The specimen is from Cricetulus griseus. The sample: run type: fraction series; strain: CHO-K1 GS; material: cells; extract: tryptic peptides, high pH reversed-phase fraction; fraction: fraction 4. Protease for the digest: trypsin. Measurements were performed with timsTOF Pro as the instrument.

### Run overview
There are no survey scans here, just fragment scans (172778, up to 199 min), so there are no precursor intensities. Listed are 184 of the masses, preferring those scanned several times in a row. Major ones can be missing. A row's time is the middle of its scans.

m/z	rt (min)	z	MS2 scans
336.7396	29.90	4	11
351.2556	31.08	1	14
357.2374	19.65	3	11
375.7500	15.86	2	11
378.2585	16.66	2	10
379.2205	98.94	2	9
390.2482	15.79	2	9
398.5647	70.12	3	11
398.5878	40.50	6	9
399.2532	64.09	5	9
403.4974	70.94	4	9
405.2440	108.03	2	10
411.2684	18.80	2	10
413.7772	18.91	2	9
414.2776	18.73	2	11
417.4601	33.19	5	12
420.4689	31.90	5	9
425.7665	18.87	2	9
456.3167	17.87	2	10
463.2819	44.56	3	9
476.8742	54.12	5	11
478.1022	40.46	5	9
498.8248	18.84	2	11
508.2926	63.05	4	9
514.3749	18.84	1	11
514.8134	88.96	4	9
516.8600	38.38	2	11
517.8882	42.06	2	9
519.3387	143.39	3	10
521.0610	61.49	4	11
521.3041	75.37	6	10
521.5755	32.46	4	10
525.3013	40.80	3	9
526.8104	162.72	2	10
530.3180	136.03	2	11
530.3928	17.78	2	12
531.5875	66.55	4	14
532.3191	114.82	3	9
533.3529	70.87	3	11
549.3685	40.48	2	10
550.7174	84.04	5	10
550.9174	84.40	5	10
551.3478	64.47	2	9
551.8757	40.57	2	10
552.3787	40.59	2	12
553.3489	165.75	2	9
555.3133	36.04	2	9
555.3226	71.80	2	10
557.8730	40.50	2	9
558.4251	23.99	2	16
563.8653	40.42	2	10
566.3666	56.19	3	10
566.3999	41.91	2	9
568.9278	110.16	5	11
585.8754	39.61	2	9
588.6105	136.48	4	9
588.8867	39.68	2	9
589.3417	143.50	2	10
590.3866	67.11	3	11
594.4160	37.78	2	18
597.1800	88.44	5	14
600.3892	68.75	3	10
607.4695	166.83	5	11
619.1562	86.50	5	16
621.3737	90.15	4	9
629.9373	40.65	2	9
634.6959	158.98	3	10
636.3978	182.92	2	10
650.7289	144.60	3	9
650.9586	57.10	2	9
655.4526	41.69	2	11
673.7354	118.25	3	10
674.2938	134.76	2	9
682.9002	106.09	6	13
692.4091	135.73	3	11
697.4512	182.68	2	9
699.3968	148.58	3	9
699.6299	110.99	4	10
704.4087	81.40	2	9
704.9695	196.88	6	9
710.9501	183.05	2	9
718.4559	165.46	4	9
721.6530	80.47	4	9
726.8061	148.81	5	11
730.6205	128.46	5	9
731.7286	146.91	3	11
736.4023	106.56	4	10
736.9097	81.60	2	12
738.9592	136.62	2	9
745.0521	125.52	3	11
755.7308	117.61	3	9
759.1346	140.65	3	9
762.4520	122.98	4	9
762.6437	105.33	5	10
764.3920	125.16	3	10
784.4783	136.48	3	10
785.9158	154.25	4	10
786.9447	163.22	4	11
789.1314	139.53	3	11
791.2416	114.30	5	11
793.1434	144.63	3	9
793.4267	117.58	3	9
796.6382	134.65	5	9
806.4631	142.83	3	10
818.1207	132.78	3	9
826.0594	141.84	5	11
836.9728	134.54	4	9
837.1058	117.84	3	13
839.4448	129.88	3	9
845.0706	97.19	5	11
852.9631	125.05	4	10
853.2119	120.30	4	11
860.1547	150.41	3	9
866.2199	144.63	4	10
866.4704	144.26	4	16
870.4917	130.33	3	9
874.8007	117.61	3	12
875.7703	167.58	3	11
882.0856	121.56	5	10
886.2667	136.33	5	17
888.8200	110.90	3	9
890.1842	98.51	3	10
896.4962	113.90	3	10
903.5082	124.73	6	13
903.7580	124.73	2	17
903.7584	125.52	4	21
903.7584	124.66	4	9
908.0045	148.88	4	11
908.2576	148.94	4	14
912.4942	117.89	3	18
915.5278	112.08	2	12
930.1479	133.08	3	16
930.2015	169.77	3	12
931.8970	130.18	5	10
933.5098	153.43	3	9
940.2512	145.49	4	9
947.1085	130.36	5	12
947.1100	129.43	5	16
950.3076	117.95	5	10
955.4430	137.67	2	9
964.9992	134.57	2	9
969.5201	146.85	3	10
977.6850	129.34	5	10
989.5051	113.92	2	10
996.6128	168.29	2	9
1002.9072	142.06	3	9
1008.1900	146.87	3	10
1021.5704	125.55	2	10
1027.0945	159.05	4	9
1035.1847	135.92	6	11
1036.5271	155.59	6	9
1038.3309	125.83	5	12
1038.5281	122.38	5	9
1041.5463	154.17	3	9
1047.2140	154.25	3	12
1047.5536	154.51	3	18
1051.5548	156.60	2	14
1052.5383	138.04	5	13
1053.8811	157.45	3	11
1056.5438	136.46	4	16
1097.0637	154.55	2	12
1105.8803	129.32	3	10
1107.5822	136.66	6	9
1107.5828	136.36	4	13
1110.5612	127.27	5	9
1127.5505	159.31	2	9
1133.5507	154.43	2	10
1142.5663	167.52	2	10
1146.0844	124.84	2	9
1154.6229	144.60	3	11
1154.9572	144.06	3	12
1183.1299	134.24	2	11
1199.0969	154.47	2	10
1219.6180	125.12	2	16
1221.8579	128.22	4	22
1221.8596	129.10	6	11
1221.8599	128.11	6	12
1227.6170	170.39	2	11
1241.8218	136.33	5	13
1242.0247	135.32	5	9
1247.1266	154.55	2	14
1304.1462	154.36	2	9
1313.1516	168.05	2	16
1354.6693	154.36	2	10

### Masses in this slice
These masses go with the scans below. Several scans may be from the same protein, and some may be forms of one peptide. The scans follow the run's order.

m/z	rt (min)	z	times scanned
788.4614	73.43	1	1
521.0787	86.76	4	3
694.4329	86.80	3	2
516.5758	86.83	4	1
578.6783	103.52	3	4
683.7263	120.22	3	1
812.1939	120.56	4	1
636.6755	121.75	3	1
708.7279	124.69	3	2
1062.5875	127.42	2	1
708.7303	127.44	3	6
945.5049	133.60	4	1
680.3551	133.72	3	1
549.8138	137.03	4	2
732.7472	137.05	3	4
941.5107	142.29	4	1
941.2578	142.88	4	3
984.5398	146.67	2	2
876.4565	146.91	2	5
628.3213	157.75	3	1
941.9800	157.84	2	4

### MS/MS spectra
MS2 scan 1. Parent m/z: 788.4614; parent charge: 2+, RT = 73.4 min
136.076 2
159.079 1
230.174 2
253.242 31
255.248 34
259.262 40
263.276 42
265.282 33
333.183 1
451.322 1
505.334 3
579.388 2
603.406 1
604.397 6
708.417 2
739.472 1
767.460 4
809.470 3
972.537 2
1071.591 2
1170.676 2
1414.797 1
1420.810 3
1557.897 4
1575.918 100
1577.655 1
Top candidate: (tmtpro)-TVVYTEQK(tmtpro), probability 0.90
Protein: Protein disulfide-isomerase (A0A8C2LPG3)
Assignments: [(136.076, "Y immonium"), (451.322, "y1"), (505.334, "b2"), (579.388, "y2"), (604.397, "b3"), (708.417, "y3"), (739.472, "a4"), (767.460, "b4"), (809.470, "y4"), (972.537, "y5"), (1071.591, "y6"), (1170.676, "y7")]

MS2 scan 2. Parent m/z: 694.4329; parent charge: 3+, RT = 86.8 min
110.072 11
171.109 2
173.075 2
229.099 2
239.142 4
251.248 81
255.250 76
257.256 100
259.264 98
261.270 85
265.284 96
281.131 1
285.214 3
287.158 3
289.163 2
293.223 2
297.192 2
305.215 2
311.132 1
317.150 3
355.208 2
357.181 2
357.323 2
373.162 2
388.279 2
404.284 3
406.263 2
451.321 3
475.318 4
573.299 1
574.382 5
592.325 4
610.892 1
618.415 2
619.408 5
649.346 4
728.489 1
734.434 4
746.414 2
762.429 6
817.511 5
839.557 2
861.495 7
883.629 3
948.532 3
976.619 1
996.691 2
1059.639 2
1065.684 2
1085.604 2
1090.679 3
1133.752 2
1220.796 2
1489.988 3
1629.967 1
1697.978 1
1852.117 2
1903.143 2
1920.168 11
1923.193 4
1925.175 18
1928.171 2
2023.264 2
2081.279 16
Top candidate: (tmtpro)-TADGIVSHLK(tmtpro)K(tmtpro), probability 0.90
Protein: Protein disulfide-isomerase (A0A8C2LPG3)
Assignments: [(110.072, "H immonium"), (305.215, "intact tag"), (406.263, "b1"), (451.321, "y1"), (592.325, "b3"), (610.892, "y5++"), (649.346, "b4"), (734.434, "a5"), (762.429, "b5"), (861.495, "b6"), (883.629, "y2"), (948.532, "b7"), (996.691, "y3"), (1085.604, "b8"), (1133.752, "y4"), (1220.796, "y5"), (1489.988, "y8"), (2081.279, "prec")]

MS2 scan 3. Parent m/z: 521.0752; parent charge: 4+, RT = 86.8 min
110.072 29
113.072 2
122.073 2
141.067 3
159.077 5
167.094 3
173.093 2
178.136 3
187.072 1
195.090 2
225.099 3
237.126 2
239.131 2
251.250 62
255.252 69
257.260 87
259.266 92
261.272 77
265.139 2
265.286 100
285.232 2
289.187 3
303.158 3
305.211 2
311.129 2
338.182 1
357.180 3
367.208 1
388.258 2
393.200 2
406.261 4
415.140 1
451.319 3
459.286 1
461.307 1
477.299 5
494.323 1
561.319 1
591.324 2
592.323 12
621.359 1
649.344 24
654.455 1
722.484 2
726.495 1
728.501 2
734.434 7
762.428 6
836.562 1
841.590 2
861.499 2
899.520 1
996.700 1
Same neutral mass as scan 2, in a different charge state and at about the same time. Shared peaks include that scan's b1, b3, b4, b5, b6, y1 and y3.
Top candidate: (tmtpro)-TADGIVSHLK(tmtpro)K(tmtpro), probability 0.90
Protein: Protein disulfide-isomerase (A0A8C2LPG3)
Assignments: [(110.072, "H immonium"), (305.211, "intact tag"), (406.261, "b1"), (451.319, "y1"), (459.286, "b2-H2O"), (477.299, "b2"), (592.323, "b3"), (649.344, "b4"), (734.434, "a5"), (762.428, "b5"), (861.499, "b6"), (996.700, "y3")]

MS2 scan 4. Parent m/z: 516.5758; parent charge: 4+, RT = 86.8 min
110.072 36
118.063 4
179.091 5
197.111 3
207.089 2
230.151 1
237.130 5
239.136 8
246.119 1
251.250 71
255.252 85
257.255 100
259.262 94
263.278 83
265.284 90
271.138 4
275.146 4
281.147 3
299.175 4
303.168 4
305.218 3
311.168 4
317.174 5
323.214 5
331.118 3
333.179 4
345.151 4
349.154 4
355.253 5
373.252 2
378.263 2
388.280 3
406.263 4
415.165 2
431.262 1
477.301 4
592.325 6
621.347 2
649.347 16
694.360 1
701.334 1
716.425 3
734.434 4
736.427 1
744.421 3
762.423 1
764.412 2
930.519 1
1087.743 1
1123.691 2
Top candidate: (tmtpro)-TADGIVS(-h2o)HLK(tmtpro)K(tmtpro), probability 0.35
Protein: Protein disulfide-isomerase (A0A8C2LPG3), if the peptide is right
Assignments: [(110.072, "H immonium"), (378.263, "a1"), (406.263, "b1"), (477.301, "b2"), (592.325, "b3"), (649.347, "b4"), (734.434, "a5"), (744.421, "b5-H2O"), (762.423, "b5"), (930.519, "b7")]

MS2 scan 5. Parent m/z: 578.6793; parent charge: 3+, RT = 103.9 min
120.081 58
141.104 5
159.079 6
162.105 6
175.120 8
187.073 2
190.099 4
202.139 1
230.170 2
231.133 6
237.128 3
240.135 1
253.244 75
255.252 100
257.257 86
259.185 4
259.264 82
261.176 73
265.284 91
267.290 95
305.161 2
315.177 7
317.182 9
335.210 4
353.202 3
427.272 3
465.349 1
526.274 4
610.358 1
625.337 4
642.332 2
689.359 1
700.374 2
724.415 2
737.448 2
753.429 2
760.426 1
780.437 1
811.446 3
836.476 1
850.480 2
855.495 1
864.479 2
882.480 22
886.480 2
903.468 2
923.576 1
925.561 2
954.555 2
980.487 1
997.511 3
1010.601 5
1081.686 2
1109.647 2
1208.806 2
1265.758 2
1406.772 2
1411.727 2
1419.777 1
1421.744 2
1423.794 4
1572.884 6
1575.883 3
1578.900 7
Top candidate: (tmtpro)-K(tmtpro)DASVVGFFR, probability 0.90
Protein: Protein disulfide-isomerase (A0A8C2LPG3)
Assignments: [(120.081, "F immonium"), (175.120, "y1"), (305.161, "y2-NH3"), (526.274, "y4"), (625.337, "y5"), (724.415, "y6"), (811.446, "y7"), (864.479, "y8-H2O"), (882.480, "y8"), (923.576, "b3"), (980.487, "y9-NH3"), (997.511, "y9"), (1010.601, "b4"), (1265.758, "b7")]

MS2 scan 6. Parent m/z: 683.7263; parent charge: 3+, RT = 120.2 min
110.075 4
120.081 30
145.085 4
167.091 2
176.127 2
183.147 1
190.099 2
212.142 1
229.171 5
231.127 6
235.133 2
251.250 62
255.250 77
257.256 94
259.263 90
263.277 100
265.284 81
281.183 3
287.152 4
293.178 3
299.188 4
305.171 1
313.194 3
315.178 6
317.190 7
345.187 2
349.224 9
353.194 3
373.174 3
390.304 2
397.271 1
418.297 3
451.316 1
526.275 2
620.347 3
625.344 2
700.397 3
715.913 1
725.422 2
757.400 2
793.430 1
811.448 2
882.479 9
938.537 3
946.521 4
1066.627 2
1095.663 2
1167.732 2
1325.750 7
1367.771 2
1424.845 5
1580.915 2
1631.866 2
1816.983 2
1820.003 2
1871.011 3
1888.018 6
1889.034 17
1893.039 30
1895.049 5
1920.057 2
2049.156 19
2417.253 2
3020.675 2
Relative to scan 5, this peptide measures about 315.14 Da heavier. Recurring here: scan 5's y4, y5, y7 and y8. Shifted by that mass: that scan's b4 to 1325.750 (b7 here), b7 to 1580.915 (b10 here).
Top candidate: (tmtpro)-ISDK(tmtpro)DASVVGFFR, probability 0.90
Protein: Protein disulfide-isomerase (A0A8C2LPG3)
Assignments: [(120.081, "F immonium"), (235.133, "y3++"), (390.304, "a1"), (418.297, "b1"), (526.275, "y4"), (625.344, "y5"), (793.430, "y7-H2O"), (811.448, "y7"), (882.479, "y8"), (1325.750, "b7"), (1580.915, "b10"), (1631.866, "y12"), (2049.156, "prec")]

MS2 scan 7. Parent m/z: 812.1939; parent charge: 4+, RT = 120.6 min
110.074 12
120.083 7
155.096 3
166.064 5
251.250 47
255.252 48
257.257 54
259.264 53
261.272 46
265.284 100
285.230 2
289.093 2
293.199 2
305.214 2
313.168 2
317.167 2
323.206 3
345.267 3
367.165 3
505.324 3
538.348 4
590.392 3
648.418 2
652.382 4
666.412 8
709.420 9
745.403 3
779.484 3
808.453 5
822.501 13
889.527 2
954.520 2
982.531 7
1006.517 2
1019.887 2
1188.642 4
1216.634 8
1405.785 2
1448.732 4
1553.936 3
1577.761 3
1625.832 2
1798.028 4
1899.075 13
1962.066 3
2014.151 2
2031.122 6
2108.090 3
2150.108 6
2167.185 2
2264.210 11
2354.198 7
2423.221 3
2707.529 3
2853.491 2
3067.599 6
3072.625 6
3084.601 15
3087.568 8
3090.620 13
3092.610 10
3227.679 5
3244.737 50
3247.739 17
Top candidate: (tmtpro)-SIFGIC(cam)PHMTEDNK(tmtpro)DLIQSK(tmtpro), probability 0.99
Protein: Protein disulfide-isomerase (A0A8C2LPG3)
Assignments: [(110.074, "H immonium"), (120.083, "F immonium"), (305.214, "intact tag"), (505.324, "b2"), (538.348, "y2"), (666.412, "y3"), (709.420, "b4"), (779.484, "y4"), (822.501, "b5"), (982.531, "b6"), (1188.642, "a8"), (1216.634, "b8"), (1448.732, "b10"), (1553.936, "y8"), (1577.761, "b11"), (1798.028, "y10"), (1899.075, "y11"), (2150.108, "y13-NH3"), (2167.185, "y13"), (2264.210, "y14"), (2354.198, "b15")]

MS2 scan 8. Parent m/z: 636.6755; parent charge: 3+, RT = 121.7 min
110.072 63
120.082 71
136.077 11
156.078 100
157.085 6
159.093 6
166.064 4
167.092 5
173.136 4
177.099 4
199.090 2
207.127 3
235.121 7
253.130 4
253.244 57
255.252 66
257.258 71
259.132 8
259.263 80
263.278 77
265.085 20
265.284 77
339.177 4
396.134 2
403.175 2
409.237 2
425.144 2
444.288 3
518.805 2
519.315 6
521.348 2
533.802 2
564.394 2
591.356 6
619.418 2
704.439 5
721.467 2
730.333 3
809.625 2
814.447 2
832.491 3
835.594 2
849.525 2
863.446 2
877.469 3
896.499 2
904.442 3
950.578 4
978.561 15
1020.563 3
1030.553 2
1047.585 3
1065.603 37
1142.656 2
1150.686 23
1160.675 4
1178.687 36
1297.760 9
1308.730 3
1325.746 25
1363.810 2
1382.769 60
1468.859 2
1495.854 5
Top candidate: (tmtpro)-RFIQESIFGIC(cam)PH, probability 0.99
Protein: Protein disulfide-isomerase (A0A8C2LPG3)
Assignments: [(110.072, "H immonium"), (120.082, "F immonium"), (156.078, "y1"), (235.121, "y2-H2O"), (253.130, "y2"), (591.356, "b2-NH3"), (704.439, "b3-NH3"), (721.467, "b3"), (730.333, "y6"), (832.491, "b4-NH3"), (849.525, "b4"), (950.578, "a5"), (978.561, "b5"), (1047.585, "b6-H2O"), (1065.603, "b6"), (1150.686, "a7"), (1160.675, "b7-H2O"), (1178.687, "b7"), (1297.760, "a8"), (1308.730, "b8-NH3"), (1325.746, "b8"), (1382.769, "b9"), (1495.854, "b10")]

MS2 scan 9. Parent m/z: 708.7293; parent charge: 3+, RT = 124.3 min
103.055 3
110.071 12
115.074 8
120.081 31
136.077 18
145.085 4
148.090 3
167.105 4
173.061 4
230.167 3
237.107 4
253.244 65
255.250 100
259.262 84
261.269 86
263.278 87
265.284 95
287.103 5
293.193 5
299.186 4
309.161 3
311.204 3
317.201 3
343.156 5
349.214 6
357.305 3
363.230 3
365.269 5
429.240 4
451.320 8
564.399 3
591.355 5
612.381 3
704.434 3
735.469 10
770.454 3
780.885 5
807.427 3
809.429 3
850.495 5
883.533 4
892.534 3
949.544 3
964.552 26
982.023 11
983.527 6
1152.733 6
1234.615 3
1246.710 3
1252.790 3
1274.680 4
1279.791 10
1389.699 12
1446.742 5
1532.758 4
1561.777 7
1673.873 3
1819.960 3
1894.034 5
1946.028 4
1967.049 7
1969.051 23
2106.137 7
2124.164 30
Top candidate: (tmtpro)-RFLQDYFDGNLK(tmtpro), probability 0.75
Protein: Protein disulfide-isomerase (A0A8C2LPG3), if the peptide is right
Assignments: [(120.081, "F immonium"), (136.077, "Y immonium"), (451.320, "y1"), (564.399, "y2"), (591.355, "b2-NH3"), (704.434, "b3-NH3"), (735.469, "y4"), (780.885, "b10++"), (850.495, "y5"), (964.552, "b5"), (1274.680, "b7"), (1389.699, "b8"), (1446.742, "b9"), (1673.873, "b11"), (2124.164, "prec")]

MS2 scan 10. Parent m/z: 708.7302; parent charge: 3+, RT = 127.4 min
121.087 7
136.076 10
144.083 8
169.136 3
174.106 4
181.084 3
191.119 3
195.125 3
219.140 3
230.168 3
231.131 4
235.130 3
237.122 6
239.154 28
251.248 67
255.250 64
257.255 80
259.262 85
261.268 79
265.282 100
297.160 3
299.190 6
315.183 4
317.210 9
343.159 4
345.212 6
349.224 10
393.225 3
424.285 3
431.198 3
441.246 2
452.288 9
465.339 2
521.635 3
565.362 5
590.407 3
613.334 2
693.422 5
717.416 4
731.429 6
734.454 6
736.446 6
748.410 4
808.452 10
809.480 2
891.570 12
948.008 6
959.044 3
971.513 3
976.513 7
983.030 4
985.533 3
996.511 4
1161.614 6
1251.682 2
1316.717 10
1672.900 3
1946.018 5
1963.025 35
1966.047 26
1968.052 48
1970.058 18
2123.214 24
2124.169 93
Top candidate: (tmtpro)-FLQDYFDGNLK(tmtpro)R, probability 0.90
Protein: Protein disulfide-isomerase (A0A8C2LPG3)
Assignments: [(136.076, "Y immonium"), (424.285, "a1"), (452.288, "b1"), (565.362, "b2"), (693.422, "b3"), (808.452, "b4"), (891.570, "y5"), (971.513, "b5"), (1316.717, "y8"), (1672.900, "y11"), (2124.169, "prec")]

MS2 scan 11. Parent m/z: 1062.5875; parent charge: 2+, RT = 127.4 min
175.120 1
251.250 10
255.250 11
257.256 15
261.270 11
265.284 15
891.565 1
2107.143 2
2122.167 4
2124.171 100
Top candidate: (tmtpro)-FLQDYFDGNLK(tmtpro)R, probability 0.60
Protein: Protein disulfide-isomerase (A0A8C2LPG3), if the peptide is right
Assignments: [(175.120, "y1"), (891.565, "y5"), (2124.171, "prec")]

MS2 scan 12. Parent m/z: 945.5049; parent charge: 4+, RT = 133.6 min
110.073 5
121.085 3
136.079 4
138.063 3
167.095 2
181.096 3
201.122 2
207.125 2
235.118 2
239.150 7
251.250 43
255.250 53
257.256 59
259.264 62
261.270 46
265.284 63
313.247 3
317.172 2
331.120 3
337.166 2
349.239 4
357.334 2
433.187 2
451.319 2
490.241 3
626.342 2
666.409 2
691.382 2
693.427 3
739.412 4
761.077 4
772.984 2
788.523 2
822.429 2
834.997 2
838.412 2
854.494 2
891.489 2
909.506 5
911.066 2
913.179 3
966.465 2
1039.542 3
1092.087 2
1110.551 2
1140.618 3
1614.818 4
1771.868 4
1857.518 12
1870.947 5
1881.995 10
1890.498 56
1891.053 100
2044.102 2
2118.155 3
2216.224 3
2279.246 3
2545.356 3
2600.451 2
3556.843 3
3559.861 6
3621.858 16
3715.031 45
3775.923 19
Top candidate: (tmtpro)-FIQESIFGIC(cam)PHM(ox)TEDNK(tmtpro)DLIQSK(tmtpro), probability 0.90
Protein: Protein disulfide-isomerase (A0A8C2LPG3)
Assignments: [(110.073, "H immonium"), (451.319, "y1"), (666.409, "y3"), (693.427, "b3"), (834.997, "y9++"), (891.489, "b5-H2O"), (909.506, "b5"), (1092.087, "y13++"), (1140.618, "y14++"), (2216.224, "y14-CH4SO")]

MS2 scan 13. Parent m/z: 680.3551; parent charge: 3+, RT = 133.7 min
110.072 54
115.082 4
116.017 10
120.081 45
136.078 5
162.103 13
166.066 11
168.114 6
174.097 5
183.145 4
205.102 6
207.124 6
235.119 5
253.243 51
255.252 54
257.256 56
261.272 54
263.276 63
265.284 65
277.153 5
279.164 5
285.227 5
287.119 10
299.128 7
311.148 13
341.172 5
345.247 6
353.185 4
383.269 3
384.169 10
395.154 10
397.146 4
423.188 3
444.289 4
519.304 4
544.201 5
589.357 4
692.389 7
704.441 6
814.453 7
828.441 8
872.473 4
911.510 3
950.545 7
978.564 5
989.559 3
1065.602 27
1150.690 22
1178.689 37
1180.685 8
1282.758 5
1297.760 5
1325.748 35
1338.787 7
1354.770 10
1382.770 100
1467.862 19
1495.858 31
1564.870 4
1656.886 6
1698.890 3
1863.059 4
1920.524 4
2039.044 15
Compared with scan 8, this peptide measures about 131.04 Da heavier. Shared peaks include that scan's b5, b6, b7, b8, b9 and b10. Moved by the same mass: that scan's y1 to 287.119 (y2 here), y2 to 384.169 (y3 here).
Top candidate: (tmtpro)-RFIQESIFGIC(cam)PHM, probability 0.99
Protein: Protein disulfide-isomerase (A0A8C2LPG3)
Assignments: [(110.072, "H immonium"), (120.081, "F immonium"), (287.119, "y2"), (384.169, "y3"), (544.201, "y4"), (704.441, "b3-NH3"), (828.441, "b11++"), (978.564, "b5"), (1065.602, "b6"), (1150.690, "a7"), (1178.689, "b7"), (1297.760, "a8"), (1325.748, "b8"), (1354.770, "a9"), (1382.770, "b9"), (1467.862, "a10"), (1495.858, "b10"), (2039.044, "prec")]

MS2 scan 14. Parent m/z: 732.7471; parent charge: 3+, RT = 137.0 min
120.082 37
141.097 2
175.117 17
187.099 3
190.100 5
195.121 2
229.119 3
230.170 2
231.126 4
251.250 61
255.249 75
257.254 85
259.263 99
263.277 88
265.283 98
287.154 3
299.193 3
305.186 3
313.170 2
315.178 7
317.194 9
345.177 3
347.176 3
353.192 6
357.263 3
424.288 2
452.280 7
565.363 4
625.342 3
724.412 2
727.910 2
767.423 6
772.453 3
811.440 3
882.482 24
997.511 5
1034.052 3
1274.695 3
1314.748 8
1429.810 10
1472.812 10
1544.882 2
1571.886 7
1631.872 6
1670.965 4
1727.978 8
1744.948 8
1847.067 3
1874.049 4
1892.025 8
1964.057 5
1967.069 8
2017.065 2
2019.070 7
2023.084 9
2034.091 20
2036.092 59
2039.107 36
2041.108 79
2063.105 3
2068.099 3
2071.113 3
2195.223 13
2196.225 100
Relative to scan 6, the neutral mass is about 147.06 Da heavier. The peaks in common include scan 6's y5, y7, y8 and y12. Shifted by that mass: scan 6's b1 to 565.363 (b2 here), b7 to 1472.812 (b8 here), b10 to 1727.978 (b11 here).
Top candidate: (tmtpro)-FISDK(tmtpro)DASVVGFFR, probability 0.99
Protein: Protein disulfide-isomerase (A0A8C2LPG3)
Assignments: [(120.082, "F immonium"), (175.117, "y1"), (424.288, "a1"), (452.280, "b1"), (565.363, "b2"), (625.342, "y5"), (724.412, "y6"), (727.910, "b8-H2O++"), (767.423, "b4"), (811.440, "y7"), (882.482, "y8"), (997.511, "y9"), (1314.748, "b6"), (1429.810, "y10"), (1472.812, "b8"), (1571.886, "b9"), (1631.872, "y12"), (1670.965, "b10"), (1727.978, "b11"), (1744.948, "y13"), (2196.225, "prec")]

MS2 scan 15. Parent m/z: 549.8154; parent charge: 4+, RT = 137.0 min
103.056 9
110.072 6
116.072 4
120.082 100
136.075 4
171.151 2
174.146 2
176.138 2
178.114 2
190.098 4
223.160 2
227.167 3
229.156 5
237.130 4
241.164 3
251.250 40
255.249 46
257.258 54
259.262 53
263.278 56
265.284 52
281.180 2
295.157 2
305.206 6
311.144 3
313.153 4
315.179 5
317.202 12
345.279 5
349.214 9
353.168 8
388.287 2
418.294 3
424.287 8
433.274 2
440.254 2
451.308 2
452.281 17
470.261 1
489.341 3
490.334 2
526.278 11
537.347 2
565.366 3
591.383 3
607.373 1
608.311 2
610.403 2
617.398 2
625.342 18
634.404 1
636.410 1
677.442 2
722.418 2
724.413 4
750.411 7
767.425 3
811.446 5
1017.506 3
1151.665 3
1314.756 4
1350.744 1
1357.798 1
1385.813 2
The same neutral mass as scan 14, in a different charge state and at about the same time. Recurring here: that scan's b1, b2, b4, b6, y5, y6 and y7.
Top candidate: (tmtpro)-FISDK(tmtpro)DASVVGFFR, probability 0.99
Protein: Protein disulfide-isomerase (A0A8C2LPG3)
Assignments: [(120.082, "F immonium"), (424.287, "a1"), (452.281, "b1"), (526.278, "y4"), (565.366, "b2"), (608.311, "y5-NH3"), (625.342, "y5"), (724.413, "y6"), (767.425, "b4"), (811.446, "y7"), (1314.756, "b6")]

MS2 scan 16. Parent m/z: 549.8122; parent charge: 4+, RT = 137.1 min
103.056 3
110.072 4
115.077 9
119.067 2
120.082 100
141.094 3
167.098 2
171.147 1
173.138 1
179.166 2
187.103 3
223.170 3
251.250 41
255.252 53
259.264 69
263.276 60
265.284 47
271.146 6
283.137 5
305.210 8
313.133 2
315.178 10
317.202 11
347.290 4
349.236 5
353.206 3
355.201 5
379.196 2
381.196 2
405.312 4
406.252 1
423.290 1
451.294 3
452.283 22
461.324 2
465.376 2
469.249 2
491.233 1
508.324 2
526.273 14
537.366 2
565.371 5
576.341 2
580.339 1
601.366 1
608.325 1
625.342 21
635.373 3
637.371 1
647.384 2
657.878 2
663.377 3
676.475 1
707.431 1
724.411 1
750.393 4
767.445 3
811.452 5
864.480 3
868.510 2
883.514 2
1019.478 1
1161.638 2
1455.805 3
Same neutral mass as scan 14, at another charge and at about the same time. Shared peaks include scan 14's b1, b2, y5, y6 and y7.
Top candidate: (tmtpro)-FISDK(tmtpro)DASVVGFFR, probability 0.99
Protein: Protein disulfide-isomerase (A0A8C2LPG3)
Assignments: [(120.082, "F immonium"), (452.283, "b1"), (469.249, "y3"), (526.273, "y4"), (537.366, "a2"), (565.371, "b2"), (608.325, "y5-NH3"), (625.342, "y5"), (657.878, "b6++"), (724.411, "y6"), (750.393, "internal SDK(tmtpro)D"), (811.452, "y7"), (864.480, "b11++"), (1455.805, "b8-NH3")]

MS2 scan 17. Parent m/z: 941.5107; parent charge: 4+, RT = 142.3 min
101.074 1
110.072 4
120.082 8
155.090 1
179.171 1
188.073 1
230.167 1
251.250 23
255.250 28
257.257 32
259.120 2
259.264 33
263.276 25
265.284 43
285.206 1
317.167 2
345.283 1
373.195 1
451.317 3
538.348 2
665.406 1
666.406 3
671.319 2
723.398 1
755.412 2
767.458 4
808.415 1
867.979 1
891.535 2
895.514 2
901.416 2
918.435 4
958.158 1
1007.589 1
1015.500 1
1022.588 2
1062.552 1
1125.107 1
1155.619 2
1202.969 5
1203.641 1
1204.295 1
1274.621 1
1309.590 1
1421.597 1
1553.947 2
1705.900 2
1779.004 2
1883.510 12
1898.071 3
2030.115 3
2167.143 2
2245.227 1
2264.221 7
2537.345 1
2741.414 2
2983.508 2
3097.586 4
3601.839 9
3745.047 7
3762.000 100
Against scan 7, the neutral mass is about 517.27 Da heavier. The peaks in common include that scan's y2, y3, y8, y13 and y14. Shifted by that mass: that scan's b2 to 1022.588 (b6 here).
Top candidate: (tmtpro)-FIQESIFGIC(cam)PHMTEDNK(tmtpro)DLIQSK(tmtpro), probability 0.90
Protein: Protein disulfide-isomerase (A0A8C2LPG3)
Assignments: [(110.072, "H immonium"), (120.082, "F immonium"), (451.317, "y1"), (538.348, "y2"), (666.406, "y3"), (755.412, "y14+++"), (1007.589, "y6"), (1022.588, "b6"), (1203.641, "y15-H2O++"), (1553.947, "y8"), (2030.115, "y12"), (2167.143, "y13"), (2264.221, "y14"), (2537.345, "y16"), (2741.414, "y18"), (3097.586, "b21")]

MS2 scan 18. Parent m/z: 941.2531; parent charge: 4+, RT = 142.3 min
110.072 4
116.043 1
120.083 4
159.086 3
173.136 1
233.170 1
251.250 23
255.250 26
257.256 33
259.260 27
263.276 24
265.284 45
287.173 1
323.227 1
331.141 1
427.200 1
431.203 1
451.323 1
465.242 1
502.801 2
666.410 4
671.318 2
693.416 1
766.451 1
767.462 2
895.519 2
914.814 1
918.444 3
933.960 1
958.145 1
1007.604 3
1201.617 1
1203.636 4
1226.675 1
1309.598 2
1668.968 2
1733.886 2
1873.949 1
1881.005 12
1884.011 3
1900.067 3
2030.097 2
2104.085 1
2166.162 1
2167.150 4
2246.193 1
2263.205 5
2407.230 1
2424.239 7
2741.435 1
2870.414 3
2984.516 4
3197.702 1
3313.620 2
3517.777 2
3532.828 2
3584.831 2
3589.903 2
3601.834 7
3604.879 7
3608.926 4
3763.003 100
Top candidate: (tmtpro)-FIQESIFGIC(cam)PHM(ox)TEDN(-nh3)K(tmtpro)DLIQSK(tmtpro), probability 0.30
Protein: Protein disulfide-isomerase (A0A8C2LPG3), if the peptide is right
Assignments: [(110.072, "H immonium"), (120.083, "F immonium"), (451.323, "y1"), (666.410, "y3"), (693.416, "b3"), (1007.604, "y6"), (1226.675, "b8"), (1733.886, "b12"), (2166.162, "y13"), (2246.193, "y14-NH3"), (2263.205, "y14"), (2870.414, "b19")]

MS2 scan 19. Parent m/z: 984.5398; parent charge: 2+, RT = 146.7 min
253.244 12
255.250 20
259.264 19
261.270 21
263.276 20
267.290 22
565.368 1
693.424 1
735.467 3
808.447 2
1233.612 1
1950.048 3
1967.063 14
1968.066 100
Relative to scan 10, the neutral mass is about 156.10 Da lighter. The peaks in common include that scan's b2, b3 and b4. Shifted by that mass: that scan's y5 to 735.467 (y4 here).
Top candidate: (tmtpro)-FLQDYFDGNLK(tmtpro), probability 0.90
Protein: Protein disulfide-isomerase (A0A8C2LPG3)
Assignments: [(565.368, "b2"), (693.424, "b3"), (735.467, "y4"), (808.447, "b4"), (1233.612, "b7"), (1968.066, "prec")]

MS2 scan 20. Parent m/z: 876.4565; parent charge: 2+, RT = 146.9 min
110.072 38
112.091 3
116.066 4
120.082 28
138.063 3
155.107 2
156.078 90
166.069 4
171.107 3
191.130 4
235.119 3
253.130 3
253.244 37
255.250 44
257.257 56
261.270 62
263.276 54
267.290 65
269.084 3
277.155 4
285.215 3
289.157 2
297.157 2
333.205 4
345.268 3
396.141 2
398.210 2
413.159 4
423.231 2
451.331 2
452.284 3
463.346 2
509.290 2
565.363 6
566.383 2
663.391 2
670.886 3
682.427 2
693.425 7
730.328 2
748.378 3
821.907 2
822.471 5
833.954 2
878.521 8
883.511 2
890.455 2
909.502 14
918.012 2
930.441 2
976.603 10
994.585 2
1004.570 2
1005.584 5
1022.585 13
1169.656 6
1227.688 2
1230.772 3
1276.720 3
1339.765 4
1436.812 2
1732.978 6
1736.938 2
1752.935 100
Relative to scan 8, this peptide measures about 156.11 Da lighter. Recurring here: that scan's y1, y2 and y6. Shifted by that mass: scan 8's b3 to 565.363 (b2 here), b4 to 693.425 (b3 here), b5 to 822.471 (b4 here), b6 to 909.502 (b5 here), b7 to 1022.585 (b6 here).
Top candidate: (tmtpro)-FIQESIFGIC(cam)PH, probability 0.99
Protein: Protein disulfide-isomerase (A0A8C2LPG3)
Assignments: [(110.072, "H immonium"), (120.082, "F immonium"), (156.078, "y1"), (235.119, "y2-H2O"), (253.130, "y2"), (413.159, "y3"), (452.284, "b1"), (565.363, "b2"), (693.425, "b3"), (730.328, "y6"), (822.471, "b4"), (909.502, "b5"), (930.441, "y8"), (994.585, "a6"), (1004.570, "b6-H2O"), (1022.585, "b6"), (1169.656, "b7"), (1339.765, "b9")]

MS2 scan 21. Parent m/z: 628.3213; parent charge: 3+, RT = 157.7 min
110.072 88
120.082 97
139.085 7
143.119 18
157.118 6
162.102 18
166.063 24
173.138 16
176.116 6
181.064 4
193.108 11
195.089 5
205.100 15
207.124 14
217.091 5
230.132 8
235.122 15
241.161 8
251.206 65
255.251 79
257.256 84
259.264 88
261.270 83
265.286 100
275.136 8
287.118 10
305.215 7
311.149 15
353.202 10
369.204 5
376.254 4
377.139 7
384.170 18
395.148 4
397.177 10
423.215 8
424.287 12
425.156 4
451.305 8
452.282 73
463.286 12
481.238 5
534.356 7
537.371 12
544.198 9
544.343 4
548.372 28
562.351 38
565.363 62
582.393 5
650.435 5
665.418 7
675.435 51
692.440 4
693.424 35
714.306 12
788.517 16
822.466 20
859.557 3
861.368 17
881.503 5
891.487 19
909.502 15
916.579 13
Against scan 20, this peptide measures about 131.04 Da heavier. The peaks in common include scan 20's b1, b2, b3, b4 and b5. Shifted by that mass: scan 20's y1 to 287.118 (y2 here), y2 to 384.170 (y3 here), y3 to 544.198 (y4 here), y6 to 861.368 (y7 here).
Top candidate: (tmtpro)-FIQESIFGIC(cam)PHM, probability 0.99
Protein: Protein disulfide-isomerase (A0A8C2LPG3)
Assignments: [(110.072, "H immonium"), (120.082, "F immonium"), (287.118, "y2"), (305.215, "intact tag"), (384.170, "y3"), (395.148, "internal C(cam)PH"), (424.287, "a1"), (452.282, "b1"), (537.371, "a2"), (544.198, "y4"), (565.363, "b2"), (665.418, "a3"), (693.424, "b3"), (714.306, "y6"), (822.466, "b4"), (861.368, "y7"), (881.503, "a5"), (891.487, "b5-H2O"), (909.502, "b5")]

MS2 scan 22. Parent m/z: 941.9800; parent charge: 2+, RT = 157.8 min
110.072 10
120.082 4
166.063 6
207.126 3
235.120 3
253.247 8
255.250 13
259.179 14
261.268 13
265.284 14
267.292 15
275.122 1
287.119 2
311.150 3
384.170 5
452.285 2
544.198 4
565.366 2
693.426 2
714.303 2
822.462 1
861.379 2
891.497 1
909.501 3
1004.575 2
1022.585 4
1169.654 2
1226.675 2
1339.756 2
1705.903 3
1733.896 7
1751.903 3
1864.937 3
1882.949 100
Same neutral mass as scan 21, at another charge and at about the same time. Shared peaks include that scan's b3, b4, b5, y2, y3, y4, y6 and y7.
Top candidate: (tmtpro)-FIQESIFGIC(cam)PHM, probability 0.99
Protein: Protein disulfide-isomerase (A0A8C2LPG3)
Assignments: [(110.072, "H immonium"), (120.082, "F immonium"), (287.119, "y2"), (384.170, "y3"), (452.285, "b1"), (544.198, "y4"), (565.366, "b2"), (693.426, "b3"), (714.303, "y6"), (822.462, "b4"), (861.379, "y7"), (891.497, "b5-H2O"), (909.501, "b5"), (1004.575, "b6-H2O"), (1022.585, "b6"), (1169.654, "b7"), (1226.675, "b8"), (1339.756, "b9"), (1705.903, "a12"), (1733.896, "b12"), (1882.949, "prec")]

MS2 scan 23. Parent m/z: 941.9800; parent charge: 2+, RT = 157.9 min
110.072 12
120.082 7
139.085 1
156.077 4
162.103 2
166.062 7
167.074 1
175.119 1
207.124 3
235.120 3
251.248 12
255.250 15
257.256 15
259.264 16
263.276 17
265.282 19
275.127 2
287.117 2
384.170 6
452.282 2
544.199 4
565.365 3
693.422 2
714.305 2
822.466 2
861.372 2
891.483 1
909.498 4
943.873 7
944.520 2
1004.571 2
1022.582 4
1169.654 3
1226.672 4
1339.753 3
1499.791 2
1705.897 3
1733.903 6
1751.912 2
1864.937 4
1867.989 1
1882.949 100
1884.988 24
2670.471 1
Same precursor as scan 22 and at about the same time. The peaks in common include scan 22's b8, b9, b12, y2, y3, y4, y6 and y7.
Top candidate: (tmtpro)-FIQESIFGIC(cam)PHM, probability 0.99
Protein: Protein disulfide-isomerase (A0A8C2LPG3)
Assignments: [(110.072, "H immonium"), (120.082, "F immonium"), (287.117, "y2"), (384.170, "y3"), (452.282, "b1"), (544.199, "y4"), (565.365, "b2"), (693.422, "b3"), (714.305, "y6"), (822.466, "b4"), (861.372, "y7"), (891.483, "b5-H2O"), (909.498, "b5"), (1004.571, "b6-H2O"), (1022.582, "b6"), (1169.654, "b7"), (1226.672, "b8"), (1339.753, "b9"), (1499.791, "b10"), (1705.897, "a12"), (1733.903, "b12"), (1882.949, "prec")]

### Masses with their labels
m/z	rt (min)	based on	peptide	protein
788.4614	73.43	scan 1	(tmtpro)-TVVYTEQK(tmtpro)	Protein disulfide-isomerase (A0A8C2LPG3)
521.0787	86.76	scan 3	(tmtpro)-TADGIVSHLK(tmtpro)K(tmtpro)	Protein disulfide-isomerase (A0A8C2LPG3)
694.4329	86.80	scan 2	(tmtpro)-TADGIVSHLK(tmtpro)K(tmtpro)	Protein disulfide-isomerase (A0A8C2LPG3)
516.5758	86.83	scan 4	(tmtpro)-TADGIVS(-h2o)HLK(tmtpro)K(tmtpro) (only a guess)	Protein disulfide-isomerase (A0A8C2LPG3), if the peptide is right
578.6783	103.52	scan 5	(tmtpro)-K(tmtpro)DASVVGFFR	Protein disulfide-isomerase (A0A8C2LPG3)
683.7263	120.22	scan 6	(tmtpro)-ISDK(tmtpro)DASVVGFFR	Protein disulfide-isomerase (A0A8C2LPG3)
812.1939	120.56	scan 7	(tmtpro)-SIFGIC(cam)PHMTEDNK(tmtpro)DLIQSK(tmtpro)	Protein disulfide-isomerase (A0A8C2LPG3)
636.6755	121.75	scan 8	(tmtpro)-RFIQESIFGIC(cam)PH	Protein disulfide-isomerase (A0A8C2LPG3)
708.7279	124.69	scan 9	(tmtpro)-RFLQDYFDGNLK(tmtpro) (uncertain)	Protein disulfide-isomerase (A0A8C2LPG3), if the peptide is right
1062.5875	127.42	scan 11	(tmtpro)-FLQDYFDGNLK(tmtpro)R (uncertain)	Protein disulfide-isomerase (A0A8C2LPG3), if the peptide is right
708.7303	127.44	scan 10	(tmtpro)-FLQDYFDGNLK(tmtpro)R	Protein disulfide-isomerase (A0A8C2LPG3)
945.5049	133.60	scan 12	(tmtpro)-FIQESIFGIC(cam)PHM(ox)TEDNK(tmtpro)DLIQSK(tmtpro)	Protein disulfide-isomerase (A0A8C2LPG3)
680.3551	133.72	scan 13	(tmtpro)-RFIQESIFGIC(cam)PHM	Protein disulfide-isomerase (A0A8C2LPG3)
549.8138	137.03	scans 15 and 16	(tmtpro)-FISDK(tmtpro)DASVVGFFR	Protein disulfide-isomerase (A0A8C2LPG3)
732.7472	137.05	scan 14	(tmtpro)-FISDK(tmtpro)DASVVGFFR	Protein disulfide-isomerase (A0A8C2LPG3)
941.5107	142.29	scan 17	(tmtpro)-FIQESIFGIC(cam)PHMTEDNK(tmtpro)DLIQSK(tmtpro)	Protein disulfide-isomerase (A0A8C2LPG3)
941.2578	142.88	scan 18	(tmtpro)-FIQESIFGIC(cam)PHM(ox)TEDN(-nh3)K(tmtpro)DLIQSK(tmtpro) (only a guess)	Protein disulfide-isomerase (A0A8C2LPG3), if the peptide is right
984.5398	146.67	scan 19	(tmtpro)-FLQDYFDGNLK(tmtpro)	Protein disulfide-isomerase (A0A8C2LPG3)
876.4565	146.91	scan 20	(tmtpro)-FIQESIFGIC(cam)PH	Protein disulfide-isomerase (A0A8C2LPG3)
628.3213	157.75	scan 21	(tmtpro)-FIQESIFGIC(cam)PHM	Protein disulfide-isomerase (A0A8C2LPG3)
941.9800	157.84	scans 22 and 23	(tmtpro)-FIQESIFGIC(cam)PHM	Protein disulfide-isomerase (A0A8C2LPG3)

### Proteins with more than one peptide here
- Scans 1, 2, 3, 5, 6, 7, 8, 10, 12, 13, 14, 15, 16, 17, 19, 20, 21, 22 and 23: 13 peptides of Protein disulfide-isomerase (A0A8C2LPG3). These scans cover residues 120-130, 148-161, 219-226, 234-258 and 352-363 of its 505 residues. Scans 4, 9, 11 and 18 may belong here too.